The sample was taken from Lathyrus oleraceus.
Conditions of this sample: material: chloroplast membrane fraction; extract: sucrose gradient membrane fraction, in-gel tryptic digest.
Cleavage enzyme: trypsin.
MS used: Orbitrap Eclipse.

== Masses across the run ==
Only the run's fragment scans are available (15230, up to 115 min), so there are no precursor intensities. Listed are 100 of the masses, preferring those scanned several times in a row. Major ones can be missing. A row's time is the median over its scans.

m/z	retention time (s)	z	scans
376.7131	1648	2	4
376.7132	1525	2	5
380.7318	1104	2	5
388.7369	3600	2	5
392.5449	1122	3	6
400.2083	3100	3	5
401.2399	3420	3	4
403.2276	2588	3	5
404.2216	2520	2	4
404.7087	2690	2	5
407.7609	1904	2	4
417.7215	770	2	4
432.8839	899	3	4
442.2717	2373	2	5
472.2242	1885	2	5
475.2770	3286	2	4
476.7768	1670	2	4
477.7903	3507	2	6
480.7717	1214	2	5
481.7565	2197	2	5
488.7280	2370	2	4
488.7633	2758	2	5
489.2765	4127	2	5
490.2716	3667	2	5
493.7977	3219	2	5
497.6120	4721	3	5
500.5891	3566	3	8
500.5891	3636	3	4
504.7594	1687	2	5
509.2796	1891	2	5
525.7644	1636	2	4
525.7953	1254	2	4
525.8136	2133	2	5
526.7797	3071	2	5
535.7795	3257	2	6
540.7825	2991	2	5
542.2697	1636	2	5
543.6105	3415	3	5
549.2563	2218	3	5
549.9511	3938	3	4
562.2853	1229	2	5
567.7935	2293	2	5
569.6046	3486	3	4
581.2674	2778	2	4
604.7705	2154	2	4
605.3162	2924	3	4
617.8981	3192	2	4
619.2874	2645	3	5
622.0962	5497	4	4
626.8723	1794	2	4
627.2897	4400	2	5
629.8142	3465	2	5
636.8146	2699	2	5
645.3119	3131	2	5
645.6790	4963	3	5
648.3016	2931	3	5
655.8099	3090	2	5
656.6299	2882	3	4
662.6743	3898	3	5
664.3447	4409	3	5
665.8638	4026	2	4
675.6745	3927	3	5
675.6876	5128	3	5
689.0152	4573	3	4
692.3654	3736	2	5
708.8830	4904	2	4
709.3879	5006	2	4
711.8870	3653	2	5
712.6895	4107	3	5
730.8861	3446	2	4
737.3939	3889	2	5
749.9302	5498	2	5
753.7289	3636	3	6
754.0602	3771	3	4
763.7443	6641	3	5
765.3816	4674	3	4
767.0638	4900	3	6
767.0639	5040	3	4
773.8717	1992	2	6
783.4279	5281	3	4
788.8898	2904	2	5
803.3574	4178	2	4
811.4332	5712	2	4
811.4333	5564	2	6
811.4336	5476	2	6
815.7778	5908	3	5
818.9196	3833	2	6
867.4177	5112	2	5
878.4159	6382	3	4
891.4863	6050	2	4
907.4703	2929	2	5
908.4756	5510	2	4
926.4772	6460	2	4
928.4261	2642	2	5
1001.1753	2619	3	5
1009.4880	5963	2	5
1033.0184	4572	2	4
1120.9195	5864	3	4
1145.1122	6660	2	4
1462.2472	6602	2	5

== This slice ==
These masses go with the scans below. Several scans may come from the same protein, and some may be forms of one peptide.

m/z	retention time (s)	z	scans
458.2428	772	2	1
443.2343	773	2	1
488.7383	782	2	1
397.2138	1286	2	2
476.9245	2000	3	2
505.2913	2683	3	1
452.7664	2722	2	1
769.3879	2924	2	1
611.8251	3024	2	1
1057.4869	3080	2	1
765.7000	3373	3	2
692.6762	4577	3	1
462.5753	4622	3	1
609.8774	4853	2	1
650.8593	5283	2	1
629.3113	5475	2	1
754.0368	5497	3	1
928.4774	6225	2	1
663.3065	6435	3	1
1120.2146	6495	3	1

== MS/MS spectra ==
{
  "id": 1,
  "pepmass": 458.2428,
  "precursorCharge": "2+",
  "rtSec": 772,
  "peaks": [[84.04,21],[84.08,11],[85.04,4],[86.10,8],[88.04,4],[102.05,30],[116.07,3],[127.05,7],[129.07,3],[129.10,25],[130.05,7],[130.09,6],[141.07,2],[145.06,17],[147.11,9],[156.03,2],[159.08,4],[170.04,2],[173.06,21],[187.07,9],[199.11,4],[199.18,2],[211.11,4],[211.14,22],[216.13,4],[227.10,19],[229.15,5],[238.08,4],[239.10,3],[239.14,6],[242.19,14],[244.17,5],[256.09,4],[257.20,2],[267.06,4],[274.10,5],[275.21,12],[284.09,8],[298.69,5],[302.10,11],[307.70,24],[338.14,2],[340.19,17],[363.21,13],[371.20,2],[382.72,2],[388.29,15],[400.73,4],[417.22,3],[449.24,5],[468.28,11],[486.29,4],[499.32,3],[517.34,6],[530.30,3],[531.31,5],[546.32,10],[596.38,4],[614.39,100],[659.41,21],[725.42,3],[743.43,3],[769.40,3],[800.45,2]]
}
Best match: DGEPELKK
Confidence in the match: very strong
Identified fragments: 84.04 imm. E-H2O, 84.08 imm. K-NH3, 86.10 imm. L/I, 88.04 a1, 102.05 imm. E, 129.10 y1-H2O, 130.09 y1-NH3, 145.06 a2, 147.11 y1, 159.08 internal GE-CO, 173.06 b2, 187.07 internal GE, 199.11 internal EP-CO, 227.10 internal EP, 242.19 internal LK, 257.20 y2-H2O, 274.10 a3, 275.21 y2, 284.09 b3-H2O, 298.69 y5-H2O++, 302.10 b3, 307.70 y5++, 340.19 internal PEL, 363.21 y6-H2O++, 388.29 y3, 400.73 y7++, 449.24 parent-H2O++, 468.28 internal PELK, 499.32 y4-H2O, 517.34 y4, 596.38 y5-H2O, 614.39 y5, 725.42 y6-H2O, 743.43 y6, 800.45 y7

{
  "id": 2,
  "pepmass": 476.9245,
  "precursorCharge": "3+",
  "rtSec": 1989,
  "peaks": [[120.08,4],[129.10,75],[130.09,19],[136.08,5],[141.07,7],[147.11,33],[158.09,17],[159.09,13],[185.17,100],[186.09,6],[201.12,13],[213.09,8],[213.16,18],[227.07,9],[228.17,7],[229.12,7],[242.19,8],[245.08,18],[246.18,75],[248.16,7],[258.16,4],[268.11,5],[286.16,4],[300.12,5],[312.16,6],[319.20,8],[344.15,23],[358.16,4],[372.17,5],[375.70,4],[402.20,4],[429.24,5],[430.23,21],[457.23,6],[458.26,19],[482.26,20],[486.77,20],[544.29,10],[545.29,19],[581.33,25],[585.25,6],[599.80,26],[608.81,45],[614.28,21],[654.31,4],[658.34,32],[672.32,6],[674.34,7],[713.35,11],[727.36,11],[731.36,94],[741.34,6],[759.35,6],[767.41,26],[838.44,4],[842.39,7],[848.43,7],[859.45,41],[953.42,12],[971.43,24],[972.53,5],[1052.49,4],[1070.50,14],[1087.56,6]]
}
Best match: LVEDIKGESPDVK
Confidence in the match: very strong
Identified fragments: 129.10 y1-H2O, 130.09 y1-NH3, 147.11 y1, 185.17 a2, 201.12 internal VE-CO, 213.09 internal PD, 213.16 b2, 227.07 internal ED-H2O, 228.17 y2-H2O, 229.12 internal VE, 242.19 internal IK, 245.08 internal ED, 246.18 y2, 300.12 internal SPD, 312.16 internal PDV, 344.15 internal VED, 358.16 internal EDI, 402.20 internal KGES, 429.24 a4, 430.23 y8++, 457.23 b4, 458.26 y4, 486.77 y9++, 544.29 y10++, 545.29 y5, 599.80 y11-H2O++, 608.81 y11++, 658.34 y12++, 674.34 y6, 713.35 y7-H2O, 731.36 y7, 859.45 y8, 972.53 y9, 1087.56 y10

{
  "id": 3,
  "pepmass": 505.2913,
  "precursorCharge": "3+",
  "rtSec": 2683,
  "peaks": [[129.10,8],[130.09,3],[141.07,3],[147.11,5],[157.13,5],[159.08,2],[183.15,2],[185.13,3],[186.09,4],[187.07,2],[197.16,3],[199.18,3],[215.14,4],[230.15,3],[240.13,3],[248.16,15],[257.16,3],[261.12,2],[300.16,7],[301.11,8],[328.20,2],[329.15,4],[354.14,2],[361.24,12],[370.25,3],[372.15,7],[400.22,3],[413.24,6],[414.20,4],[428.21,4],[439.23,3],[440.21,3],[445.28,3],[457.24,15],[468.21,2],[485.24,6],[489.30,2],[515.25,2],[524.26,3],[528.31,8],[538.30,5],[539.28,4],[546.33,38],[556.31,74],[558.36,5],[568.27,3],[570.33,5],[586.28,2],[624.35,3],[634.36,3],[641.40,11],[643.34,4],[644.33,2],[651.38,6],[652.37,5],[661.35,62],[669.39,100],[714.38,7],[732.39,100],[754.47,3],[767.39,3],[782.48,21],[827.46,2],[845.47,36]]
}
Best match: KQAEVLLADGQLTK
Confidence in the match: very strong
Identified fragments: 129.10 y1-H2O, 130.09 y1-NH3, 147.11 y1, 157.13 internal LA-CO, 159.08 internal AD-CO, 185.13 internal LA, 186.09 internal GQ, 187.07 internal AD, 215.14 internal LT, 230.15 y2-H2O, 240.13 b2-NH3, 248.16 y2, 257.16 b2, 300.16 internal AEV, 301.11 internal DGQ, 328.20 b3, 329.15 internal QAE, 361.24 y3, 372.15 internal ADGQ, 400.22 internal GQLT, 413.24 internal AEVL, 414.20 internal DGQL, 428.21 internal QAEV, 439.23 b4-H2O, 440.21 b4-NH3, 457.24 b4, 489.30 y4, 528.31 y5-H2O, 538.30 b5-H2O, 539.28 b5-NH3, 546.33 y5, 556.31 b5, 641.40 a6, 643.34 y6-H2O, 644.33 y6-NH3, 651.38 b6-H2O, 652.37 b6-NH3, 661.35 y6, 669.39 b6, 714.38 y7-H2O, 732.39 y7, 782.48 b7, 827.46 y8-H2O, 845.47 y8

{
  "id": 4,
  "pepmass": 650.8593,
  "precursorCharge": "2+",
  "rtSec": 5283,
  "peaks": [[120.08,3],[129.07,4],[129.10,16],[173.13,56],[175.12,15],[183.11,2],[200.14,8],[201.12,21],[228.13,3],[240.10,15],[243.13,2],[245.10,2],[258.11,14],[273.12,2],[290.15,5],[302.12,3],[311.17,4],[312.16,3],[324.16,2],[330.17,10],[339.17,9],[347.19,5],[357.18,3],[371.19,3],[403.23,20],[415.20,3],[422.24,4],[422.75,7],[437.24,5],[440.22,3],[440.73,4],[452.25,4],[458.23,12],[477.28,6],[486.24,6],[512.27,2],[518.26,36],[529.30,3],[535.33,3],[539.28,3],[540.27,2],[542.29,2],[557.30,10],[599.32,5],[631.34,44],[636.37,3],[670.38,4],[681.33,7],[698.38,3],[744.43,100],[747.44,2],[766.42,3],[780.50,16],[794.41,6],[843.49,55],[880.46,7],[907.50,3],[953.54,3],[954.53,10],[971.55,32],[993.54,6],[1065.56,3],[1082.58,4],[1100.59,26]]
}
Best match: SLEQVLIDIDR
Confidence in the match: very strong
Identified fragments: 173.13 a2, 175.12 y1, 183.11 b2-H2O, 200.14 internal QV-CO, 201.12 b2, 228.13 internal QV, 240.10 internal EQ-H2O, 243.13 internal LE, 258.11 internal EQ, 273.12 y2-NH3, 290.15 y2, 312.16 b3-H2O, 330.17 b3, 339.17 internal EQV-H2O, 357.18 internal EQV, 371.19 internal LEQ, 403.23 y3, 440.22 b4-H2O, 458.23 b4, 477.28 y8-H2O++, 518.26 y4, 529.30 a5, 539.28 b5-H2O, 540.27 b5-NH3, 542.29 y9-NH3++, 557.30 b5, 631.34 y5, 670.38 b6, 744.43 y6, 843.49 y7, 953.54 y8-H2O, 954.53 y8-NH3, 971.55 y8, 1082.58 y9-H2O, 1100.59 y9

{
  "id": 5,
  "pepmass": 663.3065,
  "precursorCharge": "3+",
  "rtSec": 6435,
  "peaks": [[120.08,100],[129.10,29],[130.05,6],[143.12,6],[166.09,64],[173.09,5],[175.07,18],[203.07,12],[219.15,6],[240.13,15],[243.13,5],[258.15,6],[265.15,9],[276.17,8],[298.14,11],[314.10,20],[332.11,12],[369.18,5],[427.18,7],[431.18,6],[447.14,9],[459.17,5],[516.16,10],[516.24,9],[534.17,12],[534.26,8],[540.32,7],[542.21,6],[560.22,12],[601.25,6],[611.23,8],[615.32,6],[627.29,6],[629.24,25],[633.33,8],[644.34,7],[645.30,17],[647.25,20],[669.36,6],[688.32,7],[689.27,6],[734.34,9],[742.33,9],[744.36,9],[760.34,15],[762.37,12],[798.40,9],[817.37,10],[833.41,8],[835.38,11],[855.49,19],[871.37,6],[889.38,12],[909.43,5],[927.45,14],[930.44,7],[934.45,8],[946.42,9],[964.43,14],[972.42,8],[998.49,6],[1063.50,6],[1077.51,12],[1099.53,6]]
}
Best match: DSEDSLLETAEEEKFVF
Confidence in the match: very strong
Identified fragments: 120.08 imm. F, 166.09 y1, 173.09 internal TA, 175.07 a2, 203.07 b2, 240.13 internal EK-H2O, 243.13 internal LE, 258.15 internal EK, 265.15 y2, 314.10 b3-H2O, 332.11 b3, 431.18 internal ETAE, 447.14 b4, 459.17 internal AEEE, 516.16 b5-H2O, 534.17 b5, 534.26 internal EEKF, 540.32 y4, 629.24 b6-H2O, 647.25 b6, 669.36 y5, 742.33 b7-H2O, 760.34 b7, 798.40 y6, 871.37 b8-H2O, 889.38 b8, 909.43 y7-H2O, 927.45 y7, 972.42 b9-H2O, 998.49 y8, 1099.53 y9

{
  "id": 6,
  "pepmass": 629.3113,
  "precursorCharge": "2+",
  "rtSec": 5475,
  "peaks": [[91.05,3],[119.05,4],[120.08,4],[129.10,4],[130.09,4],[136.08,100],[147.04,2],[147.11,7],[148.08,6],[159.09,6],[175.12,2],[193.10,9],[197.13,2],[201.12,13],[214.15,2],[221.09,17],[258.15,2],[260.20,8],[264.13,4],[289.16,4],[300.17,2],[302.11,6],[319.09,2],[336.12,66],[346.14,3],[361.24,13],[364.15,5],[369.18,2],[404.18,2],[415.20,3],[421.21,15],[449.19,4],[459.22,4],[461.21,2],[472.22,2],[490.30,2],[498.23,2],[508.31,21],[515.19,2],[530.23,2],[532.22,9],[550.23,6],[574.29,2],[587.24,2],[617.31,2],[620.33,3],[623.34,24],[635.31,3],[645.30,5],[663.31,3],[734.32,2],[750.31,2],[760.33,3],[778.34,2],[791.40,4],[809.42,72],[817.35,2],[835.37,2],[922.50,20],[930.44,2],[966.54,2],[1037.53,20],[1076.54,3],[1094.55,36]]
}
Best match: YGDIWDFTIK
Confidence in the match: very strong
Identified fragments: 120.08 imm. F, 129.10 y1-H2O, 130.09 y1-NH3, 136.08 imm. Y, 147.11 y1, 159.09 imm. W, 193.10 a2, 221.09 b2, 260.20 y2, 300.17 internal IW, 302.11 internal WD, 336.12 b3, 346.14 internal DFT-H2O, 361.24 y3, 364.15 internal DFT, 415.20 internal DIW, 472.22 internal GDIW, 490.30 y4-H2O, 508.31 y4, 530.23 internal DIWD, 550.23 internal WDFT, 623.34 y5, 750.31 b6, 791.40 y6-H2O, 809.42 y6, 922.50 y7, 1037.53 y8, 1076.54 y9-H2O, 1094.55 y9

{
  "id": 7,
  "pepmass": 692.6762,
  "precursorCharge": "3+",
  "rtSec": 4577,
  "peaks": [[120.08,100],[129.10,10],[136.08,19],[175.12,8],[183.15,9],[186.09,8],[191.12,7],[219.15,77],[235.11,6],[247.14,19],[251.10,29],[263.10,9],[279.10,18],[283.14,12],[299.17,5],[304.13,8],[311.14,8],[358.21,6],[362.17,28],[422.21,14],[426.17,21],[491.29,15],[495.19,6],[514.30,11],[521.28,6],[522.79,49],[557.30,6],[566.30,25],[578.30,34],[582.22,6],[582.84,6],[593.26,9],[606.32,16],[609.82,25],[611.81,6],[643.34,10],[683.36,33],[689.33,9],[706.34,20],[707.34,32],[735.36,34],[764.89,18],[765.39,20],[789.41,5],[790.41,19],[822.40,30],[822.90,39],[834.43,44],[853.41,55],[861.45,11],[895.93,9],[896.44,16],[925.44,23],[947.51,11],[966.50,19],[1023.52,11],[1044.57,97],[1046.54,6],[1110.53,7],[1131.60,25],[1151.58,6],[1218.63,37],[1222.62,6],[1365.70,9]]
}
Best match: KTTM[Oxidation]DLFLGQAFEGVM[Oxidation]QK
Confidence in the match: very strong
Identified fragments: 120.08 imm. F, 129.10 y1-H2O, 299.17 internal LGQ, 304.13 internal GVM[Oxidation], 358.21 y3-CH4SO, 422.21 y3, 514.30 y5-CH4SO, 521.28 y4, 578.30 y5, 593.26 b5, 611.81 b11++, 643.34 y6-CH4SO, 706.34 b6, 707.34 y6, 790.41 y7-CH4SO, 853.41 b7, 861.45 y8-CH4SO, 925.44 y8, 966.50 b8, 1023.52 b9, 1110.53 y10, 1151.58 b10, 1222.62 b11

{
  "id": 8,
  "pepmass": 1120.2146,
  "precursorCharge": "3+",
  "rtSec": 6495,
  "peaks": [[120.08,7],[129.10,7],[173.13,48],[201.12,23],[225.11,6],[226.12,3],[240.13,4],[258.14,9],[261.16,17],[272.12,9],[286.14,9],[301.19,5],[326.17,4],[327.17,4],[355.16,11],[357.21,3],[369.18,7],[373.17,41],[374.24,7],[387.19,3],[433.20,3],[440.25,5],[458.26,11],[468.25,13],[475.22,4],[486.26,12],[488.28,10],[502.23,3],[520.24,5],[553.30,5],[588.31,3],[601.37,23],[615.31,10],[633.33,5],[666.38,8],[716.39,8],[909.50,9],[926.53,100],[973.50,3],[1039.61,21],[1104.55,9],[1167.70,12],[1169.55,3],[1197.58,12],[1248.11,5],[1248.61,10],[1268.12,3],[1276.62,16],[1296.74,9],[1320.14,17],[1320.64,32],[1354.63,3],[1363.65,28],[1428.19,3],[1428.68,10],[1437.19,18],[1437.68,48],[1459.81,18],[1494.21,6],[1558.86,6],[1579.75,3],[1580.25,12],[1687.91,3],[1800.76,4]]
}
Best match: TVGDIFSSGTGEFDEEEVYEKIPLDLNINK
Confidence in the match: very strong
Identified fragments: 120.08 imm. F, 129.10 y1-H2O, 173.13 a2, 201.12 b2, 240.13 b3-H2O, 258.14 b3, 261.16 y2, 272.12 internal VGD, 286.14 internal GDI, 301.19 y5++, 326.17 internal PLD, 355.16 b4-H2O, 357.21 y3-NH3, 373.17 b4, 374.24 y3, 433.20 internal GDIF, 458.26 a5, 468.25 b5-H2O, 486.26 b5, 488.28 y4, 553.30 internal PLDLN, 601.37 y5, 615.31 b6-H2O, 633.33 b6, 666.38 internal PLDLNI, 716.39 y6, 909.50 y8-NH3, 926.53 y8, 973.50 y16++, 1039.61 y9, 1104.55 y18++, 1167.70 y10, 1197.58 y20++, 1248.11 y21++, 1248.61 y21++ iso1, 1268.12 y22-NH3++, 1276.62 y22++, 1296.74 y11, 1320.14 y23++, 1320.64 y23++ iso1, 1354.63 y24-H2O++, 1363.65 y24++, 1428.19 y25-H2O++, 1428.68 y25-NH3++, 1437.19 y25++, 1437.68 y25++ iso1, 1459.81 y12, 1558.86 y13, 1579.75 y28++, 1580.25 y28++ iso1, 1687.91 y14, 1800.76 b17

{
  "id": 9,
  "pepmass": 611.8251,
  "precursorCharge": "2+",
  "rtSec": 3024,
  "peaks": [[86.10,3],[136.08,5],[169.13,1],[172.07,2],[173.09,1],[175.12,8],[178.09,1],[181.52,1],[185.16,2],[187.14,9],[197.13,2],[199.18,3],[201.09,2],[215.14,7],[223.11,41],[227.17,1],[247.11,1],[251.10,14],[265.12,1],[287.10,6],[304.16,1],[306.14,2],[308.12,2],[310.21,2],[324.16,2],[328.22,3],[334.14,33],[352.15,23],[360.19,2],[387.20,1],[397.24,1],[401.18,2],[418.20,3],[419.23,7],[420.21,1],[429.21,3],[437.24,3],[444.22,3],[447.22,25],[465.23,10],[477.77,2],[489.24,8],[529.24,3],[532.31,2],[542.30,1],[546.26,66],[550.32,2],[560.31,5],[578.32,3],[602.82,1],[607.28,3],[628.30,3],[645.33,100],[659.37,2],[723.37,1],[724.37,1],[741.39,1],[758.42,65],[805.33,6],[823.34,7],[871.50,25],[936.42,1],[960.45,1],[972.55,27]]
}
Best match: SYTLIVGANER
Confidence in the match: very strong
Identified fragments: 86.10 imm. L/I, 136.08 imm. Y, 175.12 y1, 187.14 internal TL-CO, 197.13 internal TL-H2O, 199.18 internal LI-CO, 215.14 internal TL, 223.11 a2, 227.17 internal LI, 247.11 internal YT-H2O, 251.10 b2, 265.12 internal YT, 304.16 y2, 310.21 internal TLI-H2O, 324.16 a3, 328.22 internal TLI, 334.14 b3-H2O, 352.15 b3, 401.18 y3-NH3, 418.20 y3, 437.24 a4, 447.22 b4-H2O, 465.23 b4, 477.77 y9-H2O++, 489.24 y4, 529.24 y5-NH3, 546.26 y5, 550.32 a5, 560.31 b5-H2O, 578.32 b5, 602.82 parent-H2O++, 628.30 y6-NH3, 645.33 y6, 659.37 b6-H2O, 741.39 y7-NH3, 758.42 y7, 871.50 y8, 972.55 y9

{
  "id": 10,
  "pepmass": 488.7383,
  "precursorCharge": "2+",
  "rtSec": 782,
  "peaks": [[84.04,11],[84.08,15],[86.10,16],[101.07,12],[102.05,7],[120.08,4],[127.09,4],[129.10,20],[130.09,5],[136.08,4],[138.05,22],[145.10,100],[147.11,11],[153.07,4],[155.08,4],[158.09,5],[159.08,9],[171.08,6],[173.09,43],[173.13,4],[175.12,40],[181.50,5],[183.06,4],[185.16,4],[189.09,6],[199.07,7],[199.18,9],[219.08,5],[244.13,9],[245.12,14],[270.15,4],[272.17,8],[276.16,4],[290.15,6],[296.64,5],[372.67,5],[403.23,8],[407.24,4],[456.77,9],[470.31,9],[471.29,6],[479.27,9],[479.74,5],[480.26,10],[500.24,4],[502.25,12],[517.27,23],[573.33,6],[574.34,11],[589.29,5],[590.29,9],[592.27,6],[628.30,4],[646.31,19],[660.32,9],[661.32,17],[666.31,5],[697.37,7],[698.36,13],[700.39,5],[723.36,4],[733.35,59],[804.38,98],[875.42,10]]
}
Best match: TAASENIDR
Confidence in the match: very strong
Identified fragments: 84.04 imm. E-H2O, 86.10 imm. L/I, 102.05 imm. E, 145.10 a2, 155.08 b2-H2O, 158.09 y1-NH3, 159.08 internal AS, 173.09 b2, 175.12 y1, 244.13 b3, 290.15 y2, 403.23 y3, 500.24 y4-NH3, 517.27 y4, 628.30 y5-H2O, 646.31 y5, 733.35 y6, 804.38 y7, 875.42 y8

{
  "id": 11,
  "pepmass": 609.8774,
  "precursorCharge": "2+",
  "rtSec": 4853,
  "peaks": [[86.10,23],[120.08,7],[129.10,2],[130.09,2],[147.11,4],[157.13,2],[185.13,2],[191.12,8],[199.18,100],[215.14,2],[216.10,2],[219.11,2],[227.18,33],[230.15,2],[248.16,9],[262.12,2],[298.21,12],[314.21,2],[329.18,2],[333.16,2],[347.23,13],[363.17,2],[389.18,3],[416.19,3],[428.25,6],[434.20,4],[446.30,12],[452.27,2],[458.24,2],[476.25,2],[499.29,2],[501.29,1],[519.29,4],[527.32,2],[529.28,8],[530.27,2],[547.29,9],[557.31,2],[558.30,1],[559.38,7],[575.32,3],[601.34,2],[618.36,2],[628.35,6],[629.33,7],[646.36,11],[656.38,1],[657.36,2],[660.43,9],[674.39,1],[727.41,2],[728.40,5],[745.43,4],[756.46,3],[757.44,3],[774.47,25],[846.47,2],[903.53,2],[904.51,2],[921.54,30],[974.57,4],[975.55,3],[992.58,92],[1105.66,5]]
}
Best match: LIAFNTLVVTK
Confidence in the match: very strong
Identified fragments: 86.10 imm. L/I, 120.08 imm. F, 129.10 y1-H2O, 130.09 y1-NH3, 147.11 y1, 157.13 internal IA-CO, 185.13 internal IA, 191.12 internal AF-CO, 199.18 a2, 215.14 internal TL, 216.10 internal NT, 219.11 internal AF, 227.18 b2, 230.15 y2-H2O, 248.16 y2, 262.12 internal FN, 298.21 b3, 314.21 internal TLV, 329.18 internal NTL, 333.16 internal AFN, 347.23 y3, 363.17 internal FNT, 428.25 internal NTLV, 434.20 internal AFNT, 446.30 y4, 452.27 y8-H2O++, 476.25 internal FNTL, 559.38 y5, 660.43 y6, 756.46 y7-H2O, 757.44 y7-NH3, 774.47 y7, 903.53 y8-H2O, 904.51 y8-NH3, 921.54 y8, 974.57 y9-H2O, 975.55 y9-NH3, 992.58 y9, 1105.66 y10

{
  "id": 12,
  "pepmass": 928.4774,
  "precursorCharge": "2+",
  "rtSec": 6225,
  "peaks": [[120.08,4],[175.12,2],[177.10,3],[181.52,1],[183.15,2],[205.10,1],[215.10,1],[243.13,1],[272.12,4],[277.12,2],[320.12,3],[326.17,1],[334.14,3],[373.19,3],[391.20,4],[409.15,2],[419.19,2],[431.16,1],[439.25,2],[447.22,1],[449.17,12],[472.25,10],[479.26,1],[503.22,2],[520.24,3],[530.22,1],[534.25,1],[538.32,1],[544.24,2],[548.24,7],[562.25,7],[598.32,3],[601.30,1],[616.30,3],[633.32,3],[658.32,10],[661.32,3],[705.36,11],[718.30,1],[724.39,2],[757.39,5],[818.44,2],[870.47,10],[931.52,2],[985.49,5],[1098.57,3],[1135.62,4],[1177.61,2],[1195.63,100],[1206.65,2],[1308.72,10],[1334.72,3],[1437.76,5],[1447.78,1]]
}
Best match: VDGFEIPLDLVGEPAER
Confidence in the match: very strong
Identified fragments: 120.08 imm. F, 175.12 y1, 177.10 internal GF-CO, 205.10 internal GF, 215.10 b2, 243.13 internal EI, 272.12 b3, 277.12 internal FE, 320.12 internal DGF, 326.17 internal PLD, 334.14 internal GFE, 391.20 a4, 419.19 b4, 439.25 internal IPLD, 447.22 internal GFEI, 449.17 internal DGFE, 472.25 y4, 520.24 a5, 530.22 b5-H2O, 538.32 internal PLDLV, 548.24 b5, 598.32 y11++, 601.30 y5, 633.32 a6, 658.32 y6, 661.32 b6, 757.39 y7, 870.47 y8, 985.49 y9, 1098.57 y10, 1177.61 y11-H2O, 1195.63 y11, 1308.72 y12, 1437.76 y13

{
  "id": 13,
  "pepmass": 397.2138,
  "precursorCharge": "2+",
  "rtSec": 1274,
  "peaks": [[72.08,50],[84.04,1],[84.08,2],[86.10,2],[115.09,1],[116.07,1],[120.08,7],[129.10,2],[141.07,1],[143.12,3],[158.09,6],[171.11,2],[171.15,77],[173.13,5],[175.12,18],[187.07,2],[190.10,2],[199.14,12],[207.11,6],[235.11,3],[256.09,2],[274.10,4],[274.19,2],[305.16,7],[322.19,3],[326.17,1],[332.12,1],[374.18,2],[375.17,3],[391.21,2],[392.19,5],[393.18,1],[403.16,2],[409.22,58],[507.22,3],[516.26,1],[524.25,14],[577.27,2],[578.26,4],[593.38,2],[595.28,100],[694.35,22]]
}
Best match: VVADSFR
Confidence in the match: very strong
Identified fragments: 72.08 imm. V, 120.08 imm. F, 143.12 internal VA-CO, 158.09 y1-NH3, 171.11 internal VA, 171.15 a2, 175.12 y1, 187.07 internal AD, 199.14 b2, 207.11 internal SF-CO, 235.11 internal SF, 256.09 internal ADS-H2O, 274.10 internal ADS, 305.16 y2-NH3, 322.19 y2, 391.21 y3-H2O, 392.19 y3-NH3, 409.22 y3, 507.22 y4-NH3, 524.25 y4, 577.27 y5-H2O, 578.26 y5-NH3, 595.28 y5, 694.35 y6

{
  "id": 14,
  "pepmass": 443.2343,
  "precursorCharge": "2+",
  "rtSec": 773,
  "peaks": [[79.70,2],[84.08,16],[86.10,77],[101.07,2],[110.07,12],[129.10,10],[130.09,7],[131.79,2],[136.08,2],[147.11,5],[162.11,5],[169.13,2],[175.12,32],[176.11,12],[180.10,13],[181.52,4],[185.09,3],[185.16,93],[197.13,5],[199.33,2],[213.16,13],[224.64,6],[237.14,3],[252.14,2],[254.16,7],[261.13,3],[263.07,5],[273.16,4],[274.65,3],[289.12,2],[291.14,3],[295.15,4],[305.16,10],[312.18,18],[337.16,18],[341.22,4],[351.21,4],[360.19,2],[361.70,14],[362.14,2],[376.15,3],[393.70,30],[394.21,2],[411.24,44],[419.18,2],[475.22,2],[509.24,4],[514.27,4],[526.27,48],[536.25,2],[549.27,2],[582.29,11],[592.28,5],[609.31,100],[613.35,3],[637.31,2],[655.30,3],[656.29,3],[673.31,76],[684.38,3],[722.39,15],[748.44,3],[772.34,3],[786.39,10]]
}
Best match: VIM[Oxidation]DVHR
Confidence in the match: very strong
Identified fragments: 86.10 imm. L/I, 110.07 imm. H, 175.12 y1, 185.16 a2, 213.16 b2, 237.14 internal VH, 261.13 internal IM[Oxidation], 263.07 internal M[Oxidation]D, 295.15 y2-NH3, 305.16 y5-CH4SO++, 312.18 y2, 337.16 y5++, 360.19 b3, 361.70 y6-CH4SO++, 376.15 internal IM[Oxidation]D, 393.70 y6++, 411.24 y3, 475.22 b4, 509.24 y4-NH3, 526.27 y4, 609.31 y5-CH4SO, 655.30 y5-H2O, 656.29 y5-NH3, 673.31 y5, 722.39 y6-CH4SO, 786.39 y6

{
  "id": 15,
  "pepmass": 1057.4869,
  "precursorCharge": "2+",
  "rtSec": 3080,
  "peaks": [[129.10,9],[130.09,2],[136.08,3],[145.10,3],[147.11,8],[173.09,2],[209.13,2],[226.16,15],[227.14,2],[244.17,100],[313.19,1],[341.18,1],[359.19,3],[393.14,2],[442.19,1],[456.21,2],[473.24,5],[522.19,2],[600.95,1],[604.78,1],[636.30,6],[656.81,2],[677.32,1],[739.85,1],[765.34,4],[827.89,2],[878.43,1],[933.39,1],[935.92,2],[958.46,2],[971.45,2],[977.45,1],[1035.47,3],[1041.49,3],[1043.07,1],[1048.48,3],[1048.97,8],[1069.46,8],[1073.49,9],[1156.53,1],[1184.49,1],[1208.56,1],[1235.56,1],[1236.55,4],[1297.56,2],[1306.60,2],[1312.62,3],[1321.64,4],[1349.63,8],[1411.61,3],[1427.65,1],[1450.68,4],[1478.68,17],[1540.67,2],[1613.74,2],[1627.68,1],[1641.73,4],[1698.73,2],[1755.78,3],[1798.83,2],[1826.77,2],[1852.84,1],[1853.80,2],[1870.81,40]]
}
Compared with scan 10, the neutral mass is about 1137.50 Da heavier. Recurring here: that scan's b2. Moved by the same mass: scan 10's y1 to 1312.62 (y10 here), y2 to 1427.65 (y11 here).
Best match: TAASENIDRDYLEYNDPK
Confidence in the match: very strong
Identified fragments: 129.10 y1-H2O, 130.09 y1-NH3, 136.08 imm. Y, 145.10 a2, 147.11 y1, 173.09 b2, 226.16 y2-H2O, 227.14 y2-NH3, 244.17 y2, 341.18 y3-H2O, 359.19 y3, 393.14 internal YND, 442.19 b5-H2O, 456.21 y4-NH3, 473.24 y4, 522.19 internal EYND, 636.30 y5, 656.81 y10++, 765.34 y6, 827.89 y13++, 878.43 y7, 935.92 b16++, 958.46 b9, 971.45 y16++, 1041.49 y8, 1048.48 parent-H2O++, 1048.97 parent-NH3++, 1073.49 b10, 1156.53 y9, 1208.56 a11, 1236.55 b11, 1312.62 y10, 1321.64 a12, 1349.63 b12, 1427.65 y11, 1450.68 a13, 1478.68 b13, 1613.74 a14, 1641.73 b14, 1755.78 b15, 1852.84 y15-H2O, 1853.80 b16-NH3, 1870.81 b16

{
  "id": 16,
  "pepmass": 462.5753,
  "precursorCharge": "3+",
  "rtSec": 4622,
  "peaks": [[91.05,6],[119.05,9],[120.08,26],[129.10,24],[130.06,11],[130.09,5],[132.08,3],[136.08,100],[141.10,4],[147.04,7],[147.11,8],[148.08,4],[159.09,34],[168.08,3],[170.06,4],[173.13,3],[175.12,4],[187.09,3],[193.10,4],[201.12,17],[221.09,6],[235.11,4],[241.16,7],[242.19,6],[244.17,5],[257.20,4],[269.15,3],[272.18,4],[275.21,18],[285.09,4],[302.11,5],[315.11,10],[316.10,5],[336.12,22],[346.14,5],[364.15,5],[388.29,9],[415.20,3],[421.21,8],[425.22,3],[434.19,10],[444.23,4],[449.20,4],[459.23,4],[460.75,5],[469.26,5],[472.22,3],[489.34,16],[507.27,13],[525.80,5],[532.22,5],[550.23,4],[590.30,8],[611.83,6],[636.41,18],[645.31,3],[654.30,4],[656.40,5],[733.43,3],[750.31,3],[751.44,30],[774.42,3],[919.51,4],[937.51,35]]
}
Relative to scan 6, this peptide measures about 128.10 Da heavier. The peaks in common include that scan's b2, b3, b6 and y1. Moved by the same mass: that scan's y2 to 388.29 (y3 here), y3 to 489.34 (y4 here), y4 to 636.41 (y5 here), y5 to 751.44 (y6 here), y6 to 937.51 (y7 here).
Best match: YGDIWDFTIKK
Confidence in the match: very strong
Identified fragments: 120.08 imm. F, 129.10 y1-H2O, 130.09 y1-NH3, 136.08 imm. Y, 147.11 y1, 159.09 imm. W, 193.10 a2, 221.09 b2, 242.19 internal IK, 257.20 y2-H2O, 275.21 y2, 302.11 internal WD, 336.12 b3, 346.14 internal DFT-H2O, 364.15 internal DFT, 388.29 y3, 415.20 internal DIW, 460.75 y7-NH3++, 469.26 y7++, 472.22 internal GDIW, 489.34 y4, 525.80 y8++, 550.23 internal WDFT, 611.83 y10++, 636.41 y5, 733.43 y6-H2O, 750.31 b6, 751.44 y6, 919.51 y7-H2O, 937.51 y7

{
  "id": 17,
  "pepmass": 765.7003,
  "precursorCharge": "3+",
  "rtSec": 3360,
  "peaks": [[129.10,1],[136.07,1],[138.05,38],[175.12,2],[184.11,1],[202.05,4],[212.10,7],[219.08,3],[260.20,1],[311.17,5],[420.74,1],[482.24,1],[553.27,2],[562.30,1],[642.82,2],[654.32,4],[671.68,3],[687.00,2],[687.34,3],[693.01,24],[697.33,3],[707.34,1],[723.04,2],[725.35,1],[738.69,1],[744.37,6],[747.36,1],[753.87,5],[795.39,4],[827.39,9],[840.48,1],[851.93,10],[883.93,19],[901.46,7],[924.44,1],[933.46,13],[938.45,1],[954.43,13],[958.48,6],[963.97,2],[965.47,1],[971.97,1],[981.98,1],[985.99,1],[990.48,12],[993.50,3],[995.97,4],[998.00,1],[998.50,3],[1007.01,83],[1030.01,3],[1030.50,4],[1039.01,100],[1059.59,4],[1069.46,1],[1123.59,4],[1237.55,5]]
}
Best match: AM[Oxidation]PNVLM[Oxidation]LRPADGNETAGSYR
Confidence in the match: very strong
Identified fragments: 136.07 imm. Y, 175.12 y1, 184.11 internal PN-CO, 212.10 internal PN, 219.08 b2, 311.17 internal PNV, 482.24 y4, 553.27 y5, 654.32 y6, 693.01 y19+++, 697.33 y13++, 744.37 parent-CH4SO+++, 753.87 y14++, 795.39 y15-CH4SO++, 827.39 y15++, 851.93 y16-CH4SO++, 883.93 y16++, 901.46 y17-CH4SO++, 933.46 y17++, 954.43 y9, 958.48 y18-CH4SO++, 981.98 y18-NH3++, 990.48 y18++, 1007.01 y19-CH4SO++, 1030.01 y19-H2O++, 1030.50 y19-NH3++, 1039.01 y19++, 1069.46 y10, 1237.55 y12

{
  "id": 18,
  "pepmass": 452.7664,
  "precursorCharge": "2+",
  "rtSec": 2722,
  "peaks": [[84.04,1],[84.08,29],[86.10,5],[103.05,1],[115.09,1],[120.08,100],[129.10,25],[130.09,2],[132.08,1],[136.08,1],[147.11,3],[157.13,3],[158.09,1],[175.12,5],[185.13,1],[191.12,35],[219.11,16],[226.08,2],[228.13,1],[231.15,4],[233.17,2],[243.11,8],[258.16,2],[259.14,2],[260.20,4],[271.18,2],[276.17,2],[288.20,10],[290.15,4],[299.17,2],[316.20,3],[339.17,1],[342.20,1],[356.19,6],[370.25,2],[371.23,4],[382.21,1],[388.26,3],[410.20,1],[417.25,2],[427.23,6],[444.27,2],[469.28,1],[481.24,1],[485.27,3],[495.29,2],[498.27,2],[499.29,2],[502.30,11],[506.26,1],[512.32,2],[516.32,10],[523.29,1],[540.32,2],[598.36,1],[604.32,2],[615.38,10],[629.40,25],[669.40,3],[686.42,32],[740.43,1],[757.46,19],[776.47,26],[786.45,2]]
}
Best match: FAALNQLK
Confidence in the match: very strong
Identified fragments: 84.04 imm. Q-NH3, 84.08 imm. K-NH3, 86.10 imm. L/I, 120.08 imm. F, 129.10 y1-H2O, 130.09 y1-NH3, 147.11 y1, 157.13 internal AL-CO, 185.13 internal AL, 191.12 a2, 219.11 b2, 228.13 internal LN, 243.11 internal NQ, 260.20 y2, 290.15 b3, 299.17 internal ALN, 356.19 internal LNQ, 370.25 y3-H2O, 371.23 y3-NH3, 388.26 y3, 427.23 internal ALNQ, 469.28 internal LNQL, 485.27 y4-NH3, 502.30 y4, 598.36 y5-NH3, 615.38 y5, 669.40 y6-NH3, 686.42 y6, 740.43 y7-NH3, 757.46 y7
Probably co-isolated: KFIVELR, charge 2, m/z 452.78; its peaks: 175.12 y1, 276.17 b2, 288.20 y2, 417.25 y3, 516.32 y4, 629.40 y5, 776.47 y6

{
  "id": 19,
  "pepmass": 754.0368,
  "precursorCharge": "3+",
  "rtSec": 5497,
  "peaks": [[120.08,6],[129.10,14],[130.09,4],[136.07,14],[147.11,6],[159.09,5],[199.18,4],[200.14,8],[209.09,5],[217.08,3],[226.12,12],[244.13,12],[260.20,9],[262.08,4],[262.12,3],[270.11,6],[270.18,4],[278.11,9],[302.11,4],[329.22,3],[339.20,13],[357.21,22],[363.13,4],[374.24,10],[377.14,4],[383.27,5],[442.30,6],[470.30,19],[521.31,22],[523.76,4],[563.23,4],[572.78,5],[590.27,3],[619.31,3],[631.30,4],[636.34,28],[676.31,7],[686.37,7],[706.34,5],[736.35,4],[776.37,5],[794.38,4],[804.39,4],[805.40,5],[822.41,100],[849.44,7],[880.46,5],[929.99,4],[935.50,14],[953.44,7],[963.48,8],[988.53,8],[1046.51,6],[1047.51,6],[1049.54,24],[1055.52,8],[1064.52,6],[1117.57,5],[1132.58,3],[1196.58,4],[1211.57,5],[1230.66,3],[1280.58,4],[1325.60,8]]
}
Best match: DKLISEYNTM[Oxidation]NIWDFNLK
Confidence in the match: very strong
Identified fragments: 120.08 imm. F, 129.10 y1-H2O, 130.09 y1-NH3, 136.07 imm. Y, 147.11 y1, 159.09 imm. W, 217.08 internal SE, 226.12 b2-H2O, 244.13 b2, 260.20 y2, 262.08 internal M[Oxidation]N, 262.12 internal FN, 278.11 internal YN, 302.11 internal WD, 329.22 a3, 339.20 b3-H2O, 357.21 b3, 363.13 internal NTM[Oxidation], 374.24 y3, 377.14 internal DFN, 442.30 a4, 470.30 b4, 521.31 y4, 523.76 b9-H2O++, 563.23 internal WDFN, 619.31 y5-NH3, 636.34 y5, 686.37 b6, 706.34 y11++, 805.40 y6-NH3, 822.41 y6, 849.44 b7, 935.50 y7, 963.48 b8, 1046.51 b9-H2O, 1047.51 b9-NH3, 1049.54 y8, 1064.52 b9, 1132.58 y9-CH4SO, 1196.58 y9, 1211.57 b10, 1325.60 b11

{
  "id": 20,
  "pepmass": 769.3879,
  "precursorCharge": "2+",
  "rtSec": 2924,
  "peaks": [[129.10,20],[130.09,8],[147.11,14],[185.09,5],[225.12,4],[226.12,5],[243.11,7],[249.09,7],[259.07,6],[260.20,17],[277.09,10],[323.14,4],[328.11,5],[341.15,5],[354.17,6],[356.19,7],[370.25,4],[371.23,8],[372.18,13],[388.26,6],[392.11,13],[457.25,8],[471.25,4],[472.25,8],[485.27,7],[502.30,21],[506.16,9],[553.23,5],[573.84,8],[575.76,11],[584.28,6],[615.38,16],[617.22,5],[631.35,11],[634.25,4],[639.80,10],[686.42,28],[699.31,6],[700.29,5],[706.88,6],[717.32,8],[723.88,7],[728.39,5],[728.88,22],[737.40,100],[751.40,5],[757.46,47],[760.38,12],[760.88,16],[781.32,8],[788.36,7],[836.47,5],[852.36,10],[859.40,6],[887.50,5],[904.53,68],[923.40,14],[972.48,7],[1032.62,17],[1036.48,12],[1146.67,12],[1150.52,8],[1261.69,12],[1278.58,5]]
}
Against scan 18, the neutral mass is about 633.24 Da heavier. Recurring here: scan 18's y1, y2, y3, y4, y5, y6 and y7. Moved by the same mass: that scan's b2 to 852.36 (b7 here), b3 to 923.40 (b8 here).
Best match: M[Oxidation]EDNKFAALNQLK
Confidence in the match: very strong
Identified fragments: 129.10 y1-H2O, 130.09 y1-NH3, 147.11 y1, 243.11 internal NQ, 249.09 a2, 259.07 b2-H2O, 260.20 y2, 277.09 b2, 328.11 b3-CH4SO, 356.19 internal LNQ, 370.25 y3-H2O, 371.23 y3-NH3, 388.26 y3, 392.11 b3, 485.27 y4-NH3, 502.30 y4, 506.16 b4, 573.84 y10++, 575.76 b10++, 615.38 y5, 617.22 b5-NH3, 631.35 y11++, 634.25 b5, 639.80 b11++, 686.42 y6, 717.32 b6-CH4SO, 757.46 y7, 760.38 parent-H2O++, 760.88 parent-NH3++, 781.32 b6, 788.36 b7-CH4SO, 852.36 b7, 859.40 b8-CH4SO, 887.50 y8-NH3, 904.53 y8, 923.40 b8, 972.48 b9-CH4SO, 1032.62 y9, 1036.48 b9, 1146.67 y10, 1150.52 b10, 1261.69 y11, 1278.58 b11

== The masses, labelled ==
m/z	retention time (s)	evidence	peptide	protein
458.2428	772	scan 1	DGEPELKK	NAD(P)H dehydrogenase subunit CRR3, chloroplastic (A0A9D4W570)
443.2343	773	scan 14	VIM[Oxidation]DVHR	TIC110
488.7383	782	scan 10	TAASENIDR	Light-regulated protein (A0A9D5AXL3)
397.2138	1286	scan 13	VVADSFR	PsbP C-terminal domain-containing protein (A0A9D4WJD8)
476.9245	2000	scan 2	LVEDIKGESPDVK	TIC110
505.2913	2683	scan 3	KQAEVLLADGQLTK	TIC110
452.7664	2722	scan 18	FAALNQLK	TIC110
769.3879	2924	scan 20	M[Oxidation]EDNKFAALNQLK	TIC110
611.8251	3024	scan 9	SYTLIVGANER	PsbP C-terminal domain-containing protein (A0A9D4WJD8)
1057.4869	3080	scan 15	TAASENIDRDYLEYNDPK	Light-regulated protein (A0A9D5AXL3)
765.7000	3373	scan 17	AM[Oxidation]PNVLM[Oxidation]LRPADGNETAGSYR	transketolase (A0A9D4WI64)
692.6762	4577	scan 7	KTTM[Oxidation]DLFLGQAFEGVM[Oxidation]QK	NAD(P)H dehydrogenase subunit CRR3, chloroplastic (A0A9D4W570)
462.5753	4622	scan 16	YGDIWDFTIKK	Photosynthetic NDH subunit of subcomplex B 5 (A0A9D4WB20)
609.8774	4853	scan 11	LIAFNTLVVTK	TIC110
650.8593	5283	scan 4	SLEQVLIDIDR	ATP-dependent Clp protease proteolytic subunit (A0A9D4YKP0)
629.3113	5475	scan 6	YGDIWDFTIK	Photosynthetic NDH subunit of subcomplex B 5 (A0A9D4WB20)
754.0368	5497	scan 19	DKLISEYNTM[Oxidation]NIWDFNLK	Photosynthetic NDH subunit of subcomplex B 5 (A0A9D4WB20)
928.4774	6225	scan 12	VDGFEIPLDLVGEPAER	NAD(P)-binding domain-containing protein (A0A9D4YFR8)
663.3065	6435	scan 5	DSEDSLLETAEEEKFVF	TIC110
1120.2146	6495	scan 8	TVGDIFSSGTGEFDEEEVYEKIPLDLNINK	TIC110

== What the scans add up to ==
- Scans 1 and 7: 2 peptides of NAD(P)H dehydrogenase subunit CRR3, chloroplastic (KIW84_061244, A0A9D4W570). These scans cover residues 109-116 and 124-141 of its 204 residues.
- Scans 2, 3, 5, 8, 11, 14, 18 and 20: 8 peptides of Protein TIC110, chloroplastic (TIC110, O24303). These scans cover residues 421-433, 619-642, 750-756, 765-778, 854-883 and 980-996 of its 996 residues.
- Scans 6, 16 and 19: 3 peptides of Photosynthetic NDH subunit of subcomplex B 5 (KIW84_063254, A0A9D4WB20). These scans cover residues 179-207 of its 215 residues.
- Scans 9 and 13: 2 peptides of PsbP C-terminal domain-containing protein (KIW84_066365, A0A9D4WJD8). These scans cover residues 203-213 and 224-230 of its 234 residues.
- Scans 10 and 15: 2 peptides of Light-regulated protein (KIW84_033132, A0A9D5AXL3). These scans cover residues 100-117 of its 142 residues.